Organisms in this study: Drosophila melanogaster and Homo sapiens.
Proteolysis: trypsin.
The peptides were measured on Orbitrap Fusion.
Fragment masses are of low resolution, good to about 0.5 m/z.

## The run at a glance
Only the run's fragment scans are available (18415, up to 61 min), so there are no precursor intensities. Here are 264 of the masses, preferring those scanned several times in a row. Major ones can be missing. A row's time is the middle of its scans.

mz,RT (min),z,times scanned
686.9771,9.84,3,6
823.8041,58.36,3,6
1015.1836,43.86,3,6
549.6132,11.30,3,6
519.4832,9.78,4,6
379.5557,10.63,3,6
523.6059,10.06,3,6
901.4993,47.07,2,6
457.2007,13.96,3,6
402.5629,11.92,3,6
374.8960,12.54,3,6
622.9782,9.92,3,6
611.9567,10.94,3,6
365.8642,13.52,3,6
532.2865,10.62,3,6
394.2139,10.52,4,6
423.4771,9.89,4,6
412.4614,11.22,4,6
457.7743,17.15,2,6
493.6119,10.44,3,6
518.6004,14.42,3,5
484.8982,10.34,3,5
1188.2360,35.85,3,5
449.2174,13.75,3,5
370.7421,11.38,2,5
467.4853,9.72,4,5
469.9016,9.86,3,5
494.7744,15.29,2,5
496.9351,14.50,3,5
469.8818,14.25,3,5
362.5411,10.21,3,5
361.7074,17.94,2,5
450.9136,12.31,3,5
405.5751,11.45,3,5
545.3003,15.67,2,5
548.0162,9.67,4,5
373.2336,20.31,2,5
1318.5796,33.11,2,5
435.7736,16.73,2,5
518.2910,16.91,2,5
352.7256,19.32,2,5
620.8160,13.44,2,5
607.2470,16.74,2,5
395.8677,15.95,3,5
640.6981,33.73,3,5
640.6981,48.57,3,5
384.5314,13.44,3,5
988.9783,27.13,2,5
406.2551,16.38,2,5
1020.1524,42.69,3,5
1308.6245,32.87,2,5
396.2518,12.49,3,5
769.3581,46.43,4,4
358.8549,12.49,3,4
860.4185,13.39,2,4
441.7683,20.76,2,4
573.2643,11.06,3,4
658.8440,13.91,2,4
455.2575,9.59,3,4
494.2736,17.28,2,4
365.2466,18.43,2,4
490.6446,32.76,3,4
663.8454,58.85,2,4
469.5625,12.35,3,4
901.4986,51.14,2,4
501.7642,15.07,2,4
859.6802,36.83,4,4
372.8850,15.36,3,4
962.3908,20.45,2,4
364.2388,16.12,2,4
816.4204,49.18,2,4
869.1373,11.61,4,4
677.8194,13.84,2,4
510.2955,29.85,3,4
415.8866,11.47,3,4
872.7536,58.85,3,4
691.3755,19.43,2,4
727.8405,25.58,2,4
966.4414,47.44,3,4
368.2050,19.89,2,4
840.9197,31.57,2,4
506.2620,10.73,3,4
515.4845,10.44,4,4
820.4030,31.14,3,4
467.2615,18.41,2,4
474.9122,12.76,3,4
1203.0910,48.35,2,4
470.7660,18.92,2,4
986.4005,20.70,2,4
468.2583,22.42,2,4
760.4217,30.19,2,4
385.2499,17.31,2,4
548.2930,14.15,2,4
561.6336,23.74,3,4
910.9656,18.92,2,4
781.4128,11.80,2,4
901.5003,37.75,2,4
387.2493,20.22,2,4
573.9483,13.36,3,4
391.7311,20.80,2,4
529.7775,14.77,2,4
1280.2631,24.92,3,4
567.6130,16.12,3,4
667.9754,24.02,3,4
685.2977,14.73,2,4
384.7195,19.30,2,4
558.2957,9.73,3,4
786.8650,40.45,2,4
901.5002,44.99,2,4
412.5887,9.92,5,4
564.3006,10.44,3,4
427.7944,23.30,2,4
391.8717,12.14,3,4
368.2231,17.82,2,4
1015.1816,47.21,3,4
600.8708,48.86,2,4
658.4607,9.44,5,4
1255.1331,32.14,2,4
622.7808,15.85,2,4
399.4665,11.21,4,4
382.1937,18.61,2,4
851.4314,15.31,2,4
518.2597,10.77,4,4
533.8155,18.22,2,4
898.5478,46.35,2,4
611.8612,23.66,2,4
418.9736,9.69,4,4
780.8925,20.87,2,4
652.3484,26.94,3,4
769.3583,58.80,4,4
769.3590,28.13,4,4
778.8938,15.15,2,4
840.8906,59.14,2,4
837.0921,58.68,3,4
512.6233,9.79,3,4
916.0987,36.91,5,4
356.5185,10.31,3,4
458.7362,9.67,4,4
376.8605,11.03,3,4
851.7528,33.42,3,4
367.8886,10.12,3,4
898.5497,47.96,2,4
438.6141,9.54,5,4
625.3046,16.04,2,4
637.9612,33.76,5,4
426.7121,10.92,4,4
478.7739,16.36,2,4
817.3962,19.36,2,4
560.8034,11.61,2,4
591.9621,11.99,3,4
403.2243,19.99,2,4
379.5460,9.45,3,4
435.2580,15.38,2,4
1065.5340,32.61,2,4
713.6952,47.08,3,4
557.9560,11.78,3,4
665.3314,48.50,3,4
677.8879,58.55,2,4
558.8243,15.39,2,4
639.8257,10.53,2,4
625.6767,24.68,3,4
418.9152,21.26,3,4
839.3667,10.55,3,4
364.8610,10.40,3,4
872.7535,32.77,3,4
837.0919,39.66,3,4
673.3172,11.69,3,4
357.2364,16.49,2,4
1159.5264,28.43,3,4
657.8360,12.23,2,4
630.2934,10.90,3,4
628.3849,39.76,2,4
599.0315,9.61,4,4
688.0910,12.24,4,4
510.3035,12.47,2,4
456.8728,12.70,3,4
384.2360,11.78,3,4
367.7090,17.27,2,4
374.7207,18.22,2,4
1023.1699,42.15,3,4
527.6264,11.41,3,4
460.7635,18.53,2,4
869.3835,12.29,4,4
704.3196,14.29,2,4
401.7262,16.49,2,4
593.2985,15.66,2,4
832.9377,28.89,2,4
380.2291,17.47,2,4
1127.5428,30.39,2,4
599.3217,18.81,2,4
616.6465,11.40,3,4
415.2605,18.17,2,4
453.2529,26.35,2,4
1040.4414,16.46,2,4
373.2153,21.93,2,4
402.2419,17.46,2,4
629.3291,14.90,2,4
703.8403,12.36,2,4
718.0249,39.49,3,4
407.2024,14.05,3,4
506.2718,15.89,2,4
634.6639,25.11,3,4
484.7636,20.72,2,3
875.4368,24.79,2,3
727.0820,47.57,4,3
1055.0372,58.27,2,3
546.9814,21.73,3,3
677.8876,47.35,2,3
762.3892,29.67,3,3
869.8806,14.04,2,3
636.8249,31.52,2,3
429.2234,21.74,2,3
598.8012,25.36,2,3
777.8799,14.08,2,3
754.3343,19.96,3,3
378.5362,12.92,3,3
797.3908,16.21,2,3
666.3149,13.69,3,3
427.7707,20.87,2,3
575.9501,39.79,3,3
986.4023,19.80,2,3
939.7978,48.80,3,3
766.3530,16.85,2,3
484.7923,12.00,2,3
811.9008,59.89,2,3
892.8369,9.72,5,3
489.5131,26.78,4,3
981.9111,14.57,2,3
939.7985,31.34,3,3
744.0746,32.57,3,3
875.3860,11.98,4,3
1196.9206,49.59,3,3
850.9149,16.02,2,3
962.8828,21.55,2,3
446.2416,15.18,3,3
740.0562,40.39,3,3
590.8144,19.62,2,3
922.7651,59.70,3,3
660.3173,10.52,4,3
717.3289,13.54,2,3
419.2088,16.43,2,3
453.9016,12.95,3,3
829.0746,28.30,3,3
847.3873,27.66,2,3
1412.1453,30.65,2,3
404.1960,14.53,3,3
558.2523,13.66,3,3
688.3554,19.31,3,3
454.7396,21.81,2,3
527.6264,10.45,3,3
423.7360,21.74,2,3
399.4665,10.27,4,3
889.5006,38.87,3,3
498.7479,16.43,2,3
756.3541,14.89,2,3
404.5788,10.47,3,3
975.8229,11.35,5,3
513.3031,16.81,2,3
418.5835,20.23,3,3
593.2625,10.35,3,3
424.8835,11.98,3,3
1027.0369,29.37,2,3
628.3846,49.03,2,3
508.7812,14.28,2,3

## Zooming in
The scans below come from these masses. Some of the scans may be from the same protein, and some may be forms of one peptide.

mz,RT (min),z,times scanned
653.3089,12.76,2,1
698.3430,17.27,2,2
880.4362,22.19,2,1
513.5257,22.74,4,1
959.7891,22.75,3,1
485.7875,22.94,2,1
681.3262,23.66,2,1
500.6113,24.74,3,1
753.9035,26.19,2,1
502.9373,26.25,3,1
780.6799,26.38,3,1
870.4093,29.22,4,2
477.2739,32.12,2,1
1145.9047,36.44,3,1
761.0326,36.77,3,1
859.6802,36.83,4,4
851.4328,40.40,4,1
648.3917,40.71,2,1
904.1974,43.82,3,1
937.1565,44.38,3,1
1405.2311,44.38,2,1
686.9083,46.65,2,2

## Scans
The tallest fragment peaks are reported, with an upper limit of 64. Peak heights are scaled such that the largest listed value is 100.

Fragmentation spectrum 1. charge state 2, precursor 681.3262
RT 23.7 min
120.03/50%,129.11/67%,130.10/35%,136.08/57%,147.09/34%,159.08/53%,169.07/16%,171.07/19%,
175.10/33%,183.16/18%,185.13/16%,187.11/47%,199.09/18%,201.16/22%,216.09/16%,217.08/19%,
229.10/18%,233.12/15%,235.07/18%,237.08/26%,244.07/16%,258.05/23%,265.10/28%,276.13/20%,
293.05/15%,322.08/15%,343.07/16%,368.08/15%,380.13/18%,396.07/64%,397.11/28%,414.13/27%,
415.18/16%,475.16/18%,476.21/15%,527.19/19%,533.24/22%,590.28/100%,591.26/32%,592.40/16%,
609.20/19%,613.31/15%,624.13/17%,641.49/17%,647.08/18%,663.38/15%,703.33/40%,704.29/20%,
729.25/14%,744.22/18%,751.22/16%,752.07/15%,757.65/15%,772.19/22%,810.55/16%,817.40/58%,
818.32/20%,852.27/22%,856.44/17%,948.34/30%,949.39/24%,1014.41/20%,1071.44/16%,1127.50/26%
Assignment: [Gln->pyro-Glu]-QGSGTMNLGGSLTR (confidence 0.99)
Explained peaks: 169.07 -> b2+, 175.10 -> y1+, 258.05 -> y2-H2O+, 276.13 -> y2+, 396.07 -> b5-H2O+, 414.13 -> b5+, 476.21 -> y4+, 527.19 -> b6-H2O+, 533.24 -> y5+, 590.28 -> y6+, 591.26 -> y6+ 13C, 703.33 -> y7+, 704.29 -> y7+ 13C, 772.19 -> b8+, 817.40 -> y8+, 818.32 -> y8+ 13C, 948.34 -> y9+

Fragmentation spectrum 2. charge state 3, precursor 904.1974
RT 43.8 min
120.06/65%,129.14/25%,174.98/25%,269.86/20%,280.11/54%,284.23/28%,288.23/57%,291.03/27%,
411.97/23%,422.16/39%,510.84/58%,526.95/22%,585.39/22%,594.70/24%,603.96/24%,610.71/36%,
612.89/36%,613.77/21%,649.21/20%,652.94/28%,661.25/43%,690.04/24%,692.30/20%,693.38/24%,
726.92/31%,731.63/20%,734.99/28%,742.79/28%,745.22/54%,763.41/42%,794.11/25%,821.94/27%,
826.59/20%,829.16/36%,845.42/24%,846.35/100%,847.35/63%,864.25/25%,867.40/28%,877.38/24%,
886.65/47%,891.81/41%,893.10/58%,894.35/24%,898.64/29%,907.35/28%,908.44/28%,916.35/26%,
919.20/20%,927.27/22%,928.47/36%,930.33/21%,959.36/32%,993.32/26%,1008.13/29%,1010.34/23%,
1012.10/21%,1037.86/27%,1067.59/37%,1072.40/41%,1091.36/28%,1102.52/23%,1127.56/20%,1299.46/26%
Assignment: RLPLVTNLLAETFGIILTPLDATTK (confidence 0.99)
Explained peaks: 120.06 -> imm(F), 174.98 -> y3++ or b3-H2O++, 510.84 -> b9++, 610.71 -> b11++, 661.25 -> b12++, 734.99 -> b13++, 745.22 -> y7+, 763.41 -> b14++, 846.35 -> y8+, 847.35 -> y8+ 13C, 867.40 -> b16-H2O++, 907.35 -> b8+, 959.36 -> y9+, 1072.40 -> y10+

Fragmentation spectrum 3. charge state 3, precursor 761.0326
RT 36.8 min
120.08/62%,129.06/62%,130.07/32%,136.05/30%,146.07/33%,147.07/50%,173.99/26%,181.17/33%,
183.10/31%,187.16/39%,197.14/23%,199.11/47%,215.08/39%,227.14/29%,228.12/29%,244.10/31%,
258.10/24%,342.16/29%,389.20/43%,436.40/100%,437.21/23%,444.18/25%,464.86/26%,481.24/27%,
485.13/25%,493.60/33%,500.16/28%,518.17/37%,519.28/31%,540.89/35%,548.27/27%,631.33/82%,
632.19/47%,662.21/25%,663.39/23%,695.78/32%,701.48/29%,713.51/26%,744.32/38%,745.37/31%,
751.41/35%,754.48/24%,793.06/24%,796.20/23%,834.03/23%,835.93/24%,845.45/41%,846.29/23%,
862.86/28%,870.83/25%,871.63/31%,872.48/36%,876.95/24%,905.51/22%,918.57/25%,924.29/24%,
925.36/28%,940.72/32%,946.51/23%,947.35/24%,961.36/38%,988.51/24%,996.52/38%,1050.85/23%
Assignment: [Acetyl]-MDFNYHVDSALTTLLENQK (confidence 0.99)
Explained peaks: 120.08 -> imm(F), 129.06 -> y1-H2O+, 136.05 -> imm(Y), 146.07 -> a1+, 147.07 -> y1+, 173.99 -> b1+, 258.10 -> y2-NH3+, 389.20 -> y3+, 500.16 -> y4-H2O+, 518.17 -> y4+, 631.33 -> y5+, 744.32 -> y6+, 845.45 -> y7+, 846.29 -> y7+ 13C, 946.51 -> y8+, 947.35 -> b16++

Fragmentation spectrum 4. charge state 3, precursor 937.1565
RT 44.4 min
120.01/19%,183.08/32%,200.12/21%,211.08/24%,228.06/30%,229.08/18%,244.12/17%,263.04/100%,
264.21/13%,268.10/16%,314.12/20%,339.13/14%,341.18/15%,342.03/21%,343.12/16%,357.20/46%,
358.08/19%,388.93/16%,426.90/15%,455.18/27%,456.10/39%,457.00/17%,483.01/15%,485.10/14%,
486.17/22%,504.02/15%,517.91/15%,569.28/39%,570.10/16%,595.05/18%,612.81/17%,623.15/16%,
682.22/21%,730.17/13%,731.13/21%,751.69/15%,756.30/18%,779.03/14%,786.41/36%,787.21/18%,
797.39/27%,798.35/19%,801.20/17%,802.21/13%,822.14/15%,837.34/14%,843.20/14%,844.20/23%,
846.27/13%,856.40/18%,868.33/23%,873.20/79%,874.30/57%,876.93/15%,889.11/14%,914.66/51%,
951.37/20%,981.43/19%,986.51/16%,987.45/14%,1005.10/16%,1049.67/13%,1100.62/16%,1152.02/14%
Assignment: NLIDLIDLAPDLC[Carbamidomethyl]EDLLSSVDQPLK (confidence 0.99)
Explained peaks: 200.12 -> a2+, 211.08 -> b2-NH3+, 228.06 -> b2+, 341.18 -> b3+, 357.20 -> y3+, 456.10 -> b4+, 569.28 -> b5+, 570.10 -> b5+ 13C, 786.41 -> y7+, 787.21 -> y7+ 13C, 797.39 -> b7+, 856.40 -> y8-NH3+ or b15++, 914.66 -> y16++, 981.43 -> b9+, 986.51 -> y9+

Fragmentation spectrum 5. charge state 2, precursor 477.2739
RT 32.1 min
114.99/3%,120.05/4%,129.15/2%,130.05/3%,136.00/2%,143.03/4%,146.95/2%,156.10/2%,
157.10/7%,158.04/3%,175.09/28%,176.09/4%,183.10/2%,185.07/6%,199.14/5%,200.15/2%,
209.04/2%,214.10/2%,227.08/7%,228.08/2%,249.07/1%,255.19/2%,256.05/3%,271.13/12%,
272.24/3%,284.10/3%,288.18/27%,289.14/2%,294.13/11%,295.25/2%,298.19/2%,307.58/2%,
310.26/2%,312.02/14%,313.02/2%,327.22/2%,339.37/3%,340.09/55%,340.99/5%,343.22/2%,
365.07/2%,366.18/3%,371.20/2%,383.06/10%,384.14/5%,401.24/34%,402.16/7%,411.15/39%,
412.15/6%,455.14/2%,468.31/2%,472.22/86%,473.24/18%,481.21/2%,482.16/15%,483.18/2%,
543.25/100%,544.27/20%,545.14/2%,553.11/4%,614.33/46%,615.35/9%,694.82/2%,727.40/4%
Assignment: [Gln->pyro-Glu]-QDLAAAILR (confidence 0.99)
Explained peaks: 157.10 -> y1-H2O+, 175.09 -> y1+, 227.08 -> b2+, 271.13 -> y2-NH3+, 288.18 -> y2+, 312.02 -> a3+, 340.09 -> b3+, 401.24 -> y3+, 402.16 -> y3+ 13C, 411.15 -> b4+, 412.15 -> b4+ 13C, 468.31 -> precursor-H2O++, 472.22 -> y4+, 473.24 -> y4+ 13C, 482.16 -> b5+, 483.18 -> b5+ 13C, 543.25 -> y5+, 544.27 -> y5+ 13C, 614.33 -> y6+, 615.35 -> y6+ 13C, 727.40 -> y7+

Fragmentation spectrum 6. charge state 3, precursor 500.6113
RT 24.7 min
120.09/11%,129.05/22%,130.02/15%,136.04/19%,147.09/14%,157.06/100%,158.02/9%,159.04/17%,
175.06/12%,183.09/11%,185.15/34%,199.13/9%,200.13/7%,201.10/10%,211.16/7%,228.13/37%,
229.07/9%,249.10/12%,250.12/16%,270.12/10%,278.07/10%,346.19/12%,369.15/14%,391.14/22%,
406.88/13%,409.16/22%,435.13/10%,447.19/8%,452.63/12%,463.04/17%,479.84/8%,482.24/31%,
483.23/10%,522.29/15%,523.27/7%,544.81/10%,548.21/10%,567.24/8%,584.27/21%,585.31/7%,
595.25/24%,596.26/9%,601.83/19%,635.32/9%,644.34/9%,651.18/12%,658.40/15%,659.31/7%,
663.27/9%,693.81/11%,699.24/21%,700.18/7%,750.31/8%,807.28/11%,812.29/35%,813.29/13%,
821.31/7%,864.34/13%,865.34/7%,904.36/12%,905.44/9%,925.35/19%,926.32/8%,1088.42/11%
Assignment: AILNYILDHTAQK (confidence 0.98)
Explained peaks: 129.05 -> y1-H2O+, 136.04 -> imm(Y), 147.09 -> y1+, 157.06 -> a2+, 185.15 -> b2+, 270.12 -> a3+, 346.19 -> y3+, 406.88 -> y7++, 447.19 -> y4+, 544.81 -> y9++, 567.24 -> y5-NH3+, 584.27 -> y5+, 585.31 -> y5+ 13C, 601.83 -> y10++, 658.40 -> y11++, 699.24 -> y6+, 700.18 -> y6+ 13C, 812.29 -> y7+, 813.29 -> y7+ 13C, 925.35 -> y8+, 926.32 -> y8+ 13C, 1088.42 -> y9+

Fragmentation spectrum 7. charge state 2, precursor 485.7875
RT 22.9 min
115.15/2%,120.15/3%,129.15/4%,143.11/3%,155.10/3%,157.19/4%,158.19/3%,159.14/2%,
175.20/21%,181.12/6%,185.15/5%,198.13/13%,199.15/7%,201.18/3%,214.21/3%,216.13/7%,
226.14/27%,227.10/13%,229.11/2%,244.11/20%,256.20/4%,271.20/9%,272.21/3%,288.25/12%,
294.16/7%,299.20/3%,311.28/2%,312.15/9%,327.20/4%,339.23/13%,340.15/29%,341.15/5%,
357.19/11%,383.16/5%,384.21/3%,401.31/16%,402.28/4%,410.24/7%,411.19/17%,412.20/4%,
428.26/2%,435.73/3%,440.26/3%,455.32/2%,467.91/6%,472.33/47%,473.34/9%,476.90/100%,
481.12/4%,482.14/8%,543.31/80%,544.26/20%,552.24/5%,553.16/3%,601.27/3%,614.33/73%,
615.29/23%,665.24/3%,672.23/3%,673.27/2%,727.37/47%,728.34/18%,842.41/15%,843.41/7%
Against scan 5, this peptide measures about 17.03 Da heavier. Recurring here: scan 5's y1+, y2+, y3+, y4+, y5+, y6+ and y7+. Moved by the same mass: scan 5's b2+ to 244.11, b3+ to 357.19, b4+ to 428.26.
Assignment: QDLAAAILR (confidence 0.99)
Explained peaks: 157.19 -> y1-H2O+, 175.20 -> y1+, 216.13 -> a2+, 226.14 -> b2-H2O+, 244.11 -> b2+, 271.20 -> y2-NH3+, 288.25 -> y2+, 339.23 -> b3-H2O+, 340.15 -> b3-NH3+, 357.19 -> b3+, 401.31 -> y3+, 402.28 -> y3+ 13C, 410.24 -> b4-H2O+, 411.19 -> b4-NH3+, 412.20 -> b4-NH3+ 13C, 428.26 -> b4+, 455.32 -> y4-NH3+, 472.33 -> y4+, 473.34 -> y4+ 13C, 476.90 -> precursor-H2O++, 482.14 -> b5-NH3+, 543.31 -> y5+, 544.26 -> y5+ 13C, 552.24 -> b6-H2O+, 614.33 -> y6+, 615.29 -> y6+ 13C, 727.37 -> y7+, 728.34 -> y7+ 13C, 842.41 -> y8+, 843.41 -> y8+ 13C

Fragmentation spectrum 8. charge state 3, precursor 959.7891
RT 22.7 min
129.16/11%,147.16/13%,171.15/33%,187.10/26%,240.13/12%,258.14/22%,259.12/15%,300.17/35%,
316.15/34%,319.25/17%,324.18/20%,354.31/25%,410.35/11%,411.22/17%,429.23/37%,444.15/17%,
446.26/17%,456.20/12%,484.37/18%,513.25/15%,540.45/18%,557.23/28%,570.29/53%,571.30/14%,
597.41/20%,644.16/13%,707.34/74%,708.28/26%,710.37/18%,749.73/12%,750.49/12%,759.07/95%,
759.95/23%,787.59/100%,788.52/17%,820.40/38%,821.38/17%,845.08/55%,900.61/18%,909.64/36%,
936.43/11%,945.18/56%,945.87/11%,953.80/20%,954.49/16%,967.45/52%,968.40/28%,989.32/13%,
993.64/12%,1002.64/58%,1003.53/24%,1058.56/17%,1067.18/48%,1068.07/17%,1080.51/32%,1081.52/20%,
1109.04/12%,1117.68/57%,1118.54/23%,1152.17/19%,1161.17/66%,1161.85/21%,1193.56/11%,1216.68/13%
Assignment: IGEEQSTEDAEDGPPELLFIHGGHTAK (confidence 0.99)
Explained peaks: 129.16 -> y1-H2O+, 147.16 -> y1+, 171.15 -> b2+, 300.17 -> b3+, 319.25 -> y3+, 354.31 -> y7++, 411.22 -> b4-H2O+, 429.23 -> b4+, 456.20 -> y4+, 484.37 -> y9++, 513.25 -> y5+, 557.23 -> b5+, 570.29 -> y6+, 571.30 -> y6+ 13C, 597.41 -> y11++, 644.16 -> b6+, 707.34 -> y7+, 708.28 -> y7+ 13C, 710.37 -> y13++, 759.07 -> y14++, 787.59 -> y15++, 820.40 -> y8+, 821.38 -> y8+ 13C, 845.08 -> y16++, 900.61 -> y17-H2O++, 909.64 -> y17++, 945.18 -> y18++, 953.80 -> precursor-H2O+++, 967.45 -> y9+, 968.40 -> y9+ 13C, 989.32 -> b9+, 993.64 -> y19-H2O++, 1002.64 -> y19++, 1067.18 -> y20++, 1080.51 -> y10+, 1081.52 -> y10+ 13C, 1117.68 -> y21++, 1152.17 -> y22-H2O++, 1161.17 -> y22++, 1193.56 -> y11+

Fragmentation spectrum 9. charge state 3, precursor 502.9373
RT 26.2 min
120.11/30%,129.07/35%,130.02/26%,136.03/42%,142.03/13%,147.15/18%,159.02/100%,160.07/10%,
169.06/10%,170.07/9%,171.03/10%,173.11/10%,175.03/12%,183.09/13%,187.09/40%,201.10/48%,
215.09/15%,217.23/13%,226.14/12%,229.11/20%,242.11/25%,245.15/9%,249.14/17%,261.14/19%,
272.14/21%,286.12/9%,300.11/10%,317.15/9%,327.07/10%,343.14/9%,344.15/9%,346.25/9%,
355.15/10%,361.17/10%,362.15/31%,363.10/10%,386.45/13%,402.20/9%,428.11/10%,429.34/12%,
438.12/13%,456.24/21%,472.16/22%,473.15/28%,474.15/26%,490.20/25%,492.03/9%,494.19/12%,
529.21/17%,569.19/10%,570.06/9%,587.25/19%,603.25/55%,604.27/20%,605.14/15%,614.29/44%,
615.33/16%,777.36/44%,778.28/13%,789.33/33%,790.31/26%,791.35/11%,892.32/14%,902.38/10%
Assignment: LTSTAMLWLQTNK (confidence 0.99)
Explained peaks: 129.07 -> y1-H2O+, 147.15 -> y1+, 159.02 -> imm(W), 187.09 -> a2+, 215.09 -> b2+, 261.14 -> y2+, 344.15 -> y3-H2O+, 362.15 -> y3+, 363.10 -> y3+ 13C, 456.24 -> b5-H2O+, 472.16 -> y4-H2O+, 473.15 -> y4-NH3+, 490.20 -> y4+, 587.25 -> b6-H2O+, 603.25 -> y5+, 604.27 -> y5+ 13C, 789.33 -> y6+, 902.38 -> y7+

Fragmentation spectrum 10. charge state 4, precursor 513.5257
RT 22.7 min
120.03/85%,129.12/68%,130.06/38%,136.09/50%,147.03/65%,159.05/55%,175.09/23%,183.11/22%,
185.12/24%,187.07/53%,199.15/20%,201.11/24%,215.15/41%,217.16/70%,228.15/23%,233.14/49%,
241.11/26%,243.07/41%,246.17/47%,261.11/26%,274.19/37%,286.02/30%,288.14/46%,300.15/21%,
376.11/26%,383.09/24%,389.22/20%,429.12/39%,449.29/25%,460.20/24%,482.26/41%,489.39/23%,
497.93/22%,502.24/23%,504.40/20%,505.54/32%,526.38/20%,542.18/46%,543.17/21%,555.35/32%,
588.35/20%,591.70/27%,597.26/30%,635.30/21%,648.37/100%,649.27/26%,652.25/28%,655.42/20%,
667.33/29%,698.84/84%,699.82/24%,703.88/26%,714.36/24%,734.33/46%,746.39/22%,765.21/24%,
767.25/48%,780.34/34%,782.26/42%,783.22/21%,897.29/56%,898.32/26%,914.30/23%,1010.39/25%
Assignment: IEEGLLTGEVLYHDHVVK (confidence 0.99)
Explained peaks: 129.12 -> y1-H2O+, 136.09 -> imm(Y), 147.03 -> y1+, 228.15 -> y2-H2O+, 243.07 -> b2+, 246.17 -> y2+, 429.12 -> b4+, 449.29 -> y7++, 482.26 -> y4+, 542.18 -> b5+, 543.17 -> b5+ 13C, 555.35 -> y9++, 597.26 -> y5+, 648.37 -> y11++, 655.42 -> b6+, 698.84 -> y12++, 734.33 -> y6+, 746.39 -> y13-H2O++, 897.29 -> y7+, 898.32 -> y7+ 13C, 1010.39 -> y8+

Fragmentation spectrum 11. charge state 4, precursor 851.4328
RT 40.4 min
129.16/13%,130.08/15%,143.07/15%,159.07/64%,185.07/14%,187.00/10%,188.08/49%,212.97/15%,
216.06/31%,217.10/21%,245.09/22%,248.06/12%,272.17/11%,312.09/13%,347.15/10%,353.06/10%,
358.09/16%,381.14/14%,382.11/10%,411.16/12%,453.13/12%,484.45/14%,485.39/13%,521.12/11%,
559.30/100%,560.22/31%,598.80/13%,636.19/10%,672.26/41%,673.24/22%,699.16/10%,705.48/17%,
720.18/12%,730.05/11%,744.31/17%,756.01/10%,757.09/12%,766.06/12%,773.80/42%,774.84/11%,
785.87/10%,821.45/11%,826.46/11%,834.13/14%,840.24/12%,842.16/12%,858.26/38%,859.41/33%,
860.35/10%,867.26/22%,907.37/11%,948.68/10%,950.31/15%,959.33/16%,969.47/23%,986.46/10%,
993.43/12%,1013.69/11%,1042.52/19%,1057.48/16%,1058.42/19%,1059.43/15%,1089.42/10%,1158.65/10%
Assignment: NTPFLYDLVM[Oxidation]THALEWPSLTAQWLPDVTK (confidence 0.90)
Explained peaks: 130.08 -> y1-NH3+, 159.07 -> imm(W), 188.08 -> a2+, 216.06 -> b2+, 248.06 -> y2+, 347.15 -> y3+, 559.30 -> y5+, 560.22 -> y5+ 13C, 672.26 -> y6+, 673.24 -> y6+ 13C, 821.45 -> y14++, 858.26 -> y7+, 986.46 -> y8+, 1057.48 -> y9+, 1158.65 -> y10+

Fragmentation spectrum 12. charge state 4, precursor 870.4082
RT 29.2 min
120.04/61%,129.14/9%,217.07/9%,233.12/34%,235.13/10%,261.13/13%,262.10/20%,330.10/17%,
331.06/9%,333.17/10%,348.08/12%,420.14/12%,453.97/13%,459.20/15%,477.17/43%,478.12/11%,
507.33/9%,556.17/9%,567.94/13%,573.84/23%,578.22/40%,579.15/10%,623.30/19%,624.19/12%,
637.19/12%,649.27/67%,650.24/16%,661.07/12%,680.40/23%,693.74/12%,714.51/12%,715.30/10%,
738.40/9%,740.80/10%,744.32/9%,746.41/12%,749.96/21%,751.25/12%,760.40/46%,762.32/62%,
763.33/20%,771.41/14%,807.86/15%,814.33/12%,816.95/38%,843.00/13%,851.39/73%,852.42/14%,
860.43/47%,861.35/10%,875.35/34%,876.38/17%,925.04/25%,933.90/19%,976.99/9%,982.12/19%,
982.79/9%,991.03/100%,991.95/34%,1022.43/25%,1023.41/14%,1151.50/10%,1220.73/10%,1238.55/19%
Assignment: PSHTVDAHTAEVNC[Carbamidomethyl]LSFNPYSEFILATGSADK (confidence 0.99)
Explained peaks: 120.04 -> imm(F), 262.10 -> y2+, 333.17 -> y3+, 420.14 -> y4+, 459.20 -> y5-H2O+, 477.17 -> y5+, 478.12 -> y5+ 13C, 573.84 -> b11++ or b16+++, 578.22 -> y6+, 579.15 -> y6+ 13C, 637.19 -> b6+, 649.27 -> y7+, 650.24 -> y7+ 13C, 680.40 -> b13++, 744.32 -> y8-H2O+, 749.96 -> y14++, 760.40 -> b14++, 762.32 -> y8+, 763.33 -> y8+ 13C, 816.95 -> b15++, 851.39 -> b16-H2O++, 860.43 -> b16++, 875.35 -> y9+, 876.38 -> y9+ 13C, 933.90 -> b17++, 982.12 -> b18-H2O++, 991.03 -> b18++, 1022.43 -> y10+, 1023.41 -> y10+ 13C, 1151.50 -> y11+, 1238.55 -> y12+

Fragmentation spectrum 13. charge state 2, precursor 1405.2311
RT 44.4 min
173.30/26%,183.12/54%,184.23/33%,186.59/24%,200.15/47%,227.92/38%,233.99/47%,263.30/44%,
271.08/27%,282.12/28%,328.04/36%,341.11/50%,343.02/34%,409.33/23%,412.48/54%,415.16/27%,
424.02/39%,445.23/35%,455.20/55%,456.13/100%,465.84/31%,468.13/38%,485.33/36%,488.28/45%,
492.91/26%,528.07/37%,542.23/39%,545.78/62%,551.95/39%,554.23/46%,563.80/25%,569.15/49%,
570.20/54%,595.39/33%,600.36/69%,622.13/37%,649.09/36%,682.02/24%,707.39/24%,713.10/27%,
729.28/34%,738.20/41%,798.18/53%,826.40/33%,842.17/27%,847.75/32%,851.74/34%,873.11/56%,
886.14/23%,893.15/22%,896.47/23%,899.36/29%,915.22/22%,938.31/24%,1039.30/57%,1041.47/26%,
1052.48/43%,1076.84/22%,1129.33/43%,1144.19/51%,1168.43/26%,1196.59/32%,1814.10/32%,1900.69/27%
The same neutral mass as scan 4, at another charge and at about the same time. Recurring here: that scan's b2+, b3+, b4+ and b5+.
Assignment: NLIDLIDLAPDLC[Carbamidomethyl]EDLLSSVDQPLK (confidence 0.90)
Explained peaks: 200.15 -> a2+, 227.92 -> b2+, 341.11 -> b3+, 456.13 -> b4+, 485.33 -> y4+, 569.15 -> b5+, 600.36 -> y5+, 682.02 -> b6+ or y6-NH3+, 873.11 -> y8+, 893.15 -> b8-NH3+, 915.22 -> y16++, 1168.43 -> y21-H2O++

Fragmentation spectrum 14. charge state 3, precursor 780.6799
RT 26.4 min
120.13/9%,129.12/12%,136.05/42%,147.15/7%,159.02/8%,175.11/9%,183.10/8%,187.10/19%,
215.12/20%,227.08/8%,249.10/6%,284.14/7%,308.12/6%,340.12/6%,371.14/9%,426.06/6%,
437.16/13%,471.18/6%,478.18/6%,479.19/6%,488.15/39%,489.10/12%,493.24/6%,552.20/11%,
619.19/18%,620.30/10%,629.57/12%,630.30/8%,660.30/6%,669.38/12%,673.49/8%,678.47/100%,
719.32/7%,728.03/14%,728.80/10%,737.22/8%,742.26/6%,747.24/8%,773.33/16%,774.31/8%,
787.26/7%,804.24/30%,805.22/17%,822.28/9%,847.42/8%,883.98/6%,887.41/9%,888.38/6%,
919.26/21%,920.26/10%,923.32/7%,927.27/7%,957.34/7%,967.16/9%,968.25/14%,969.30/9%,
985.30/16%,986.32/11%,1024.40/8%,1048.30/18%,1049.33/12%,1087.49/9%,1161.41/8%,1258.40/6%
Assignment: SPWSNSYYPPLEDGQMPSER (confidence 0.99)
Explained peaks: 136.05 -> imm(Y), 159.02 -> imm(W), 175.11 -> y1+, 371.14 -> b3+, 471.18 -> y4-NH3+, 488.15 -> y4+, 489.10 -> y4+ 13C, 619.19 -> y5+, 629.57 -> y11++, 669.38 -> y12-H2O++, 678.47 -> y12++, 747.24 -> y6+, 787.26 -> y7-NH3+, 804.24 -> y7+, 822.28 -> b7+, 919.26 -> y8+, 920.26 -> y8+ 13C, 957.34 -> a8+, 968.25 -> b8-NH3+, 969.30 -> b8-NH3+ 13C, 985.30 -> b8+ or y17++, 1048.30 -> y9+, 1049.33 -> y9+ 13C, 1258.40 -> y11+

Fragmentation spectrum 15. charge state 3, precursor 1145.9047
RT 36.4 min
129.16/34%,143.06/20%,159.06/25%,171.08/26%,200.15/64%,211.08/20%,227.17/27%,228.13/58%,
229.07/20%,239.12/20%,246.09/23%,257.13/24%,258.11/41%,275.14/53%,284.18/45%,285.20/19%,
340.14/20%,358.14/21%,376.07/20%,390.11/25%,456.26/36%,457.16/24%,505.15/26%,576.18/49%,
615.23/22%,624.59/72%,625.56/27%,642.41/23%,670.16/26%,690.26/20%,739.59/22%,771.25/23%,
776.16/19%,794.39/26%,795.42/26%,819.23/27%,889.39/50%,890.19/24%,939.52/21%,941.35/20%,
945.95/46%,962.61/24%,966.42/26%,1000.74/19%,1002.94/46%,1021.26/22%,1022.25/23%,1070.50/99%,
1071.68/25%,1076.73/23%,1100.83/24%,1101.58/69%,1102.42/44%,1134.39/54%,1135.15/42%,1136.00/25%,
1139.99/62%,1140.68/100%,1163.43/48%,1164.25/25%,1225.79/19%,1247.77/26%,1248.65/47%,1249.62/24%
Assignment: NIFTGHTAVVEDVAWHLLHESLFGSVADDQK (confidence 0.98)
Explained peaks: 159.06 -> imm(W), 200.15 -> a2+, 211.08 -> b2-NH3+, 228.13 -> b2+, 257.13 -> y2-H2O+, 275.14 -> y2+, 358.14 -> b3-NH3+, 390.11 -> y3+, 505.15 -> y4+, 576.18 -> y5+, 670.16 -> b6+, 771.25 -> b7+, 819.23 -> y8+, 889.39 -> b16++ or y24+++, 941.35 -> b9+, 945.95 -> b17++, 966.42 -> y9+, 1002.94 -> b18++, 1021.26 -> y28+++, 1076.73 -> y19++, 1134.39 -> y20++, 1139.99 -> precursor-H2O+++

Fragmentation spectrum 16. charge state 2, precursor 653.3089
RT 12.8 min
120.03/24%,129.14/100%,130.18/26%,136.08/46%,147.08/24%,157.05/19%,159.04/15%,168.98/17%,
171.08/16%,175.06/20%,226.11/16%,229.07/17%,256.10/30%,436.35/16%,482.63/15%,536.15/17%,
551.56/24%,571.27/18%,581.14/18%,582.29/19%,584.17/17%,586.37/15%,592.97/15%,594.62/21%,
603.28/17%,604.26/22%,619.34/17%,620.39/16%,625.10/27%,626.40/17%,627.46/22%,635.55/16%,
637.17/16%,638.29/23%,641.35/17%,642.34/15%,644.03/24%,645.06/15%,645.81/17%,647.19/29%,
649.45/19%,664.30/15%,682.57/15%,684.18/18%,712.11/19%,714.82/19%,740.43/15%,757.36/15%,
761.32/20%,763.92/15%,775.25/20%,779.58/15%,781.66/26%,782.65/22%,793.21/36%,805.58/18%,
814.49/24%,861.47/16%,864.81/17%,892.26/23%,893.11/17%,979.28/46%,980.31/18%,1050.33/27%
Assignment: VGVASVEQNDC[Carbamidomethyl]K (confidence 0.99)
Explained peaks: 129.14 -> a2+ or y1-H2O+, 147.08 -> y1+, 157.05 -> b2+, 256.10 -> b3+, 536.15 -> y4+, 647.19 -> y5-NH3+, 664.30 -> y5+, 775.25 -> y6-H2O+, 793.21 -> y6+, 892.26 -> y7+, 979.28 -> y8+, 980.31 -> y8+ 13C, 1050.33 -> y9+

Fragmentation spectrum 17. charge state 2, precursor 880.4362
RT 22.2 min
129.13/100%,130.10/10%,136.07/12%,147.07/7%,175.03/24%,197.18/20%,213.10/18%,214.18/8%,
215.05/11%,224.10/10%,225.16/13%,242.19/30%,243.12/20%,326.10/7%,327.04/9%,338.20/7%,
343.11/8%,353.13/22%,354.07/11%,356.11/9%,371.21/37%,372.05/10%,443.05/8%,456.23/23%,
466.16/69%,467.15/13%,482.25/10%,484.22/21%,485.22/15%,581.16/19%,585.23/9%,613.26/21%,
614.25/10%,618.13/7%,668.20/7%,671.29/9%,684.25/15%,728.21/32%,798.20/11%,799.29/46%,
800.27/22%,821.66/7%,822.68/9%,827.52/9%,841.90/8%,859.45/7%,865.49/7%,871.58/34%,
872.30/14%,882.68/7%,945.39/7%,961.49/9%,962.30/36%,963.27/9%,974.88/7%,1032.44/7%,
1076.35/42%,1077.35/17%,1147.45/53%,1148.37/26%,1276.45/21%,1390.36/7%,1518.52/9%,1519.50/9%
Assignment: KLEIEANYAFDQYR (confidence 0.99)
Explained peaks: 136.07 -> imm(Y), 175.03 -> y1+, 224.10 -> b2-H2O+, 225.16 -> b2-NH3+, 242.19 -> b2+, 338.20 -> y2+, 343.11 -> a3+, 353.13 -> b3-H2O+, 371.21 -> b3+, 372.05 -> b3+ 13C, 456.23 -> a4+, 466.16 -> y3+, 484.22 -> b4+, 581.16 -> y4+, 585.23 -> a5+, 613.26 -> b5+, 614.25 -> b5+ 13C, 684.25 -> b6+, 728.21 -> y5+, 798.20 -> b7+, 799.29 -> y6+, 800.27 -> y6+ 13C, 871.58 -> precursor-H2O++, 872.30 -> precursor-NH3++, 945.39 -> y7-NH3+, 961.49 -> b8+, 962.30 -> y7+, 963.27 -> y7+ 13C, 1032.44 -> b9+, 1076.35 -> y8+, 1077.35 -> y8+ 13C, 1147.45 -> y9+, 1148.37 -> y9+ 13C, 1276.45 -> y10+, 1518.52 -> y12+, 1519.50 -> y12+ 13C

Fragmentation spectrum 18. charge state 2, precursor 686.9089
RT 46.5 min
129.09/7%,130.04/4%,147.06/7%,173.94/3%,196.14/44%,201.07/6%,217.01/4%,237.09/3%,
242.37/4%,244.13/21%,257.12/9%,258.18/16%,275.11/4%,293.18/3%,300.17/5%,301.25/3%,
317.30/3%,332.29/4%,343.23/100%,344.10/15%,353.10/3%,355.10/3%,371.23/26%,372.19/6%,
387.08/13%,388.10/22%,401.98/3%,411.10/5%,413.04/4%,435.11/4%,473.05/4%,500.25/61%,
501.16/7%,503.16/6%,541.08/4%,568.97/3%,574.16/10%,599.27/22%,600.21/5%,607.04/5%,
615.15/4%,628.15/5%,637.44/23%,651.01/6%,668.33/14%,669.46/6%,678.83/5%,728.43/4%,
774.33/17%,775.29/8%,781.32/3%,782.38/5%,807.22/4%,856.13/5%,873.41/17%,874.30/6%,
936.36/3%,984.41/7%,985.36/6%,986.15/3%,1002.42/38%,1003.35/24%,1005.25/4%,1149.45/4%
Assignment: NITRNASNLIKK selected as M+1 (confidence 0.80)
Explained peaks: 129.09 -> y1-H2O+, 147.06 -> y1+, 257.12 -> y2-H2O+, 258.18 -> y2-NH3+, 275.11 -> y2+, 371.23 -> y3-NH3+, 372.19 -> y3-NH3+ 13C, 387.08 -> y7++, 388.10 -> y3+, 599.27 -> b5+, 600.21 -> b5+ 13C, 984.41 -> b9+

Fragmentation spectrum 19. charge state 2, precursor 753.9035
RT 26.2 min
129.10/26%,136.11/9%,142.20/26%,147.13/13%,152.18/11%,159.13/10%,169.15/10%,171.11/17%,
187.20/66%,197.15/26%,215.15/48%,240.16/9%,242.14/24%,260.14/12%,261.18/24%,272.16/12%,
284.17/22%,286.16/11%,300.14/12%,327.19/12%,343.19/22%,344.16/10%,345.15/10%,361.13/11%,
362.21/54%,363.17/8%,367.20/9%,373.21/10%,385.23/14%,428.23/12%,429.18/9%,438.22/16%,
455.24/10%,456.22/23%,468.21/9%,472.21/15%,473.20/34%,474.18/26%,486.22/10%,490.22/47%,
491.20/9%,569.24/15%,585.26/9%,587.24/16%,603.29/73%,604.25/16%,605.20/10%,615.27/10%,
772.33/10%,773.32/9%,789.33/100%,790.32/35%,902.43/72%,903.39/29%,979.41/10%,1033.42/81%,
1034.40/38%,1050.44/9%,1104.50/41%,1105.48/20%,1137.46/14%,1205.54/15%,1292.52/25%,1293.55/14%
Same neutral mass as scan 9, in a different charge state and at about the same time. The peaks in common include that scan's b2+, y1+, y2+, y3+, y4+, y5+, y6+ and y7+.
Assignment: LTSTAMLWLQTNK (confidence 0.99)
Explained peaks: 129.10 -> y1-H2O+, 147.13 -> y1+, 159.13 -> imm(W), 187.20 -> a2+, 197.15 -> b2-H2O+, 215.15 -> b2+, 261.18 -> y2+, 284.17 -> b3-H2O+, 362.21 -> y3+, 363.17 -> y3+ 13C, 385.23 -> b4-H2O+, 456.22 -> b5-H2O+, 472.21 -> y4-H2O+, 473.20 -> y4-NH3+, 474.18 -> b5+, 490.22 -> y4+, 491.20 -> y4+ 13C, 585.26 -> y5-H2O+, 587.24 -> b6-H2O+, 603.29 -> y5+, 604.25 -> y5+ 13C, 772.33 -> y6-NH3+, 789.33 -> y6+, 790.32 -> y6+ 13C, 902.43 -> y7+, 903.39 -> y7+ 13C, 1033.42 -> y8+, 1034.40 -> y8+ 13C, 1104.50 -> y9+, 1105.48 -> y9+ 13C, 1205.54 -> y10+, 1292.52 -> y11+, 1293.55 -> y11+ 13C

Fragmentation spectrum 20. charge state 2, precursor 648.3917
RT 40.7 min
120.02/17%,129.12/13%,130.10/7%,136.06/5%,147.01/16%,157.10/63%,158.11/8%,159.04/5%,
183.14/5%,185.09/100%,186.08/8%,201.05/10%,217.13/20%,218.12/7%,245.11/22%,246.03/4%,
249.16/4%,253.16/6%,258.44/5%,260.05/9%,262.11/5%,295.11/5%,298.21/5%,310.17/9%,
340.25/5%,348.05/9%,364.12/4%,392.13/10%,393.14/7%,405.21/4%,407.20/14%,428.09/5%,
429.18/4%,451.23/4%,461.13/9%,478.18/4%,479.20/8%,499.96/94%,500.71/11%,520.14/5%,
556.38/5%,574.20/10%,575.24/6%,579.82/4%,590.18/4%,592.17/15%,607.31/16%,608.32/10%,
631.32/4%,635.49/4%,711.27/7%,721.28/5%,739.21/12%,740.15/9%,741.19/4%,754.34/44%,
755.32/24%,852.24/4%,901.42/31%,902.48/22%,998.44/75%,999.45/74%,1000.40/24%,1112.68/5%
Assignment: AIIPFFSLFLK (confidence 0.99)
Explained peaks: 120.02 -> imm(F), 147.01 -> y1+, 157.10 -> a2+, 185.09 -> b2+, 260.05 -> y2+, 298.21 -> b3+, 407.20 -> y3+, 451.23 -> y7++, 499.96 -> y8++, 520.14 -> y4+, 556.38 -> y9++, 590.18 -> y5-NH3+, 607.31 -> y5+, 754.34 -> y6+, 755.32 -> y6+ 13C, 901.42 -> y7+, 902.48 -> y7+ 13C, 998.44 -> y8+

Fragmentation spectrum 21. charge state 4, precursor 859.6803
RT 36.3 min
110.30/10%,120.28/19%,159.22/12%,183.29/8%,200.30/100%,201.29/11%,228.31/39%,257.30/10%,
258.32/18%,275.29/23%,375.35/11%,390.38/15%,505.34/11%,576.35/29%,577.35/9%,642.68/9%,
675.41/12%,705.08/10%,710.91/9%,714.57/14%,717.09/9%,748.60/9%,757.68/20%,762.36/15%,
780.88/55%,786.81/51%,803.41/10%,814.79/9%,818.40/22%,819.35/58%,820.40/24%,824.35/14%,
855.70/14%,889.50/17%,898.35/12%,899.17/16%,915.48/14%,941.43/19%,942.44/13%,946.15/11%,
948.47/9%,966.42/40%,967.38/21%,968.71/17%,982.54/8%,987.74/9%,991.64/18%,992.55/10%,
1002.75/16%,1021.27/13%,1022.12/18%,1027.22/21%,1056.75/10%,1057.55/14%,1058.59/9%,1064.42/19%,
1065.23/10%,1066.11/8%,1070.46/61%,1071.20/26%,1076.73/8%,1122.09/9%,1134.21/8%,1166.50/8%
Same neutral mass as scan 15, in a different charge state and at about the same time. Recurring here: scan 15's y2+, y3+, y4+, y5+, y8+, y9+, y19++ and y20++.
Assignment: NIFTGHTAVVEDVAWHLLHESLFGSVADDQK (confidence 0.99)
Explained peaks: 120.28 -> imm(F), 159.22 -> imm(W), 200.30 -> a2+, 228.31 -> b2+, 275.29 -> y2+, 375.35 -> b3+, 390.38 -> y3+, 505.34 -> y4+, 576.35 -> y5+, 577.35 -> y5+ 13C, 675.41 -> y6+, 714.57 -> b19+++, 717.09 -> y13++, 757.68 -> b20+++, 762.36 -> y7+, 786.81 -> b21+++, 819.35 -> y8+, 820.40 -> y8+ 13C, 824.35 -> b8-H2O+ or b22+++, 898.35 -> y16++, 941.43 -> b9+, 942.44 -> b9+ 13C, 946.15 -> b17++, 948.47 -> y9-H2O+ or b26-H2O+++, 966.42 -> y9+, 967.38 -> y9+ 13C, 968.71 -> y26+++, 987.74 -> y27+++, 991.64 -> y17++, 1002.75 -> b18++, 1027.22 -> y18++, 1070.46 -> y29+++, 1071.20 -> b19++, 1076.73 -> y19++, 1134.21 -> y20++, 1166.50 -> y11+

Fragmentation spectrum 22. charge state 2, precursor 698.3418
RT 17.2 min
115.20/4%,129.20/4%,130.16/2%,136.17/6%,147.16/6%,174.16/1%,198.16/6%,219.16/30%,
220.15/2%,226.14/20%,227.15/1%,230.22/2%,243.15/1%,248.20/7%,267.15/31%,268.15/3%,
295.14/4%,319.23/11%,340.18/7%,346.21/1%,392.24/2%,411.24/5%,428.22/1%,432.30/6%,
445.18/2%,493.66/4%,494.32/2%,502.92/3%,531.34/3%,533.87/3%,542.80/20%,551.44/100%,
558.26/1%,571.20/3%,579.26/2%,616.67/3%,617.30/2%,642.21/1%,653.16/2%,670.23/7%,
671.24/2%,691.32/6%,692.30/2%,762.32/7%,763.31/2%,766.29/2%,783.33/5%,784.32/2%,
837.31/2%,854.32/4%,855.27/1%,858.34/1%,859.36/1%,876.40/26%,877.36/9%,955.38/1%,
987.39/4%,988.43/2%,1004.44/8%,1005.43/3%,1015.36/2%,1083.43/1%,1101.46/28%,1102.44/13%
Assignment: YMPQNAC[Carbamidomethyl]VIATK (confidence 0.99)
Explained peaks: 129.20 -> y1-H2O+, 147.16 -> y1+, 248.20 -> y2+, 267.15 -> a2+, 295.14 -> b2+, 319.23 -> y3+, 432.30 -> y4+, 531.34 -> y5+, 551.44 -> y10++, 691.32 -> y6+, 692.30 -> y6+ 13C, 762.32 -> y7+, 763.31 -> y7+ 13C, 876.40 -> y8+, 877.36 -> y8+ 13C, 987.39 -> y9-NH3+, 988.43 -> y9-NH3+ 13C, 1004.44 -> y9+, 1005.43 -> y9+ 13C, 1101.46 -> y10+, 1102.44 -> y10+ 13C

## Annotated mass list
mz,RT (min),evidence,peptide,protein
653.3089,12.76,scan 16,VGVASVEQNDC[Carbamidomethyl]K,spel1
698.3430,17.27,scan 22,YMPQNAC[Carbamidomethyl]VIATK,Caf1-55
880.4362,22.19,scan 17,KLEIEANYAFDQYR,cpb
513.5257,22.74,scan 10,IEEGLLTGEVLYHDHVVK,ppan
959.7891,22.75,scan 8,IGEEQSTEDAEDGPPELLFIHGGHTAK,Caf1-55
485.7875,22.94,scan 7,QDLAAAILR,cpb
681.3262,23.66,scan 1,[Gln->pyro-Glu]-QGSGTMNLGGSLTR,cpb
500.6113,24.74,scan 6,AILNYILDHTAQK,MAGE
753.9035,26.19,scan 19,LTSTAMLWLQTNK,cpb
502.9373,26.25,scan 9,LTSTAMLWLQTNK,cpb
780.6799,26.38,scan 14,SPWSNSYYPPLEDGQMPSER,cpb
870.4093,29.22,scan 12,PSHTVDAHTAEVNC[Carbamidomethyl]LSFNPYSEFILATGSADK,Caf1-55
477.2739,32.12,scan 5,[Gln->pyro-Glu]-QDLAAAILR,cpb
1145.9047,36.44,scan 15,NIFTGHTAVVEDVAWHLLHESLFGSVADDQK,Caf1-55
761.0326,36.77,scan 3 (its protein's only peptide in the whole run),[Acetyl]-MDFNYHVDSALTTLLENQK,cerv (rests on one peptide)
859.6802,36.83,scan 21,NIFTGHTAVVEDVAWHLLHESLFGSVADDQK,Caf1-55
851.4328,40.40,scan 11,NTPFLYDLVM[Oxidation]THALEWPSLTAQWLPDVTK,Caf1-55
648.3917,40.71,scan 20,AIIPFFSLFLK,GM09415p (Q95S44)
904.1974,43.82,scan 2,RLPLVTNLLAETFGIILTPLDATTK,MAGE
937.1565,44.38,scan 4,NLIDLIDLAPDLC[Carbamidomethyl]EDLLSSVDQPLK,cpb
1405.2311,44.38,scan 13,NLIDLIDLAPDLC[Carbamidomethyl]EDLLSSVDQPLK,cpb
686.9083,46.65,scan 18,NITRNASNLIKK selected as M+1 (uncertain),-

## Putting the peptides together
- Scans 1, 4, 5, 7, 9, 13, 14, 17 and 19: 6 peptides of F-actin-capping protein subunit beta (cpb, P48603). These scans cover residues 24-48, 73-92, 95-108, 169-195 and 260-268 of its 276 residues.
- Scans 2 and 6: 2 peptides of MAGE superfamily member protein (MAGE, Q9ND98). These scans cover residues 32-44 and 65-89 of its 232 residues.
- Scans 8, 11, 12, 15, 21 and 22: 5 peptides of Chromatin assembly factor 1 p55 subunit (Caf1-55, Q24572). These scans cover residues 31-59, 136-147, 225-255, 269-300 and 354-380 of its 430 residues.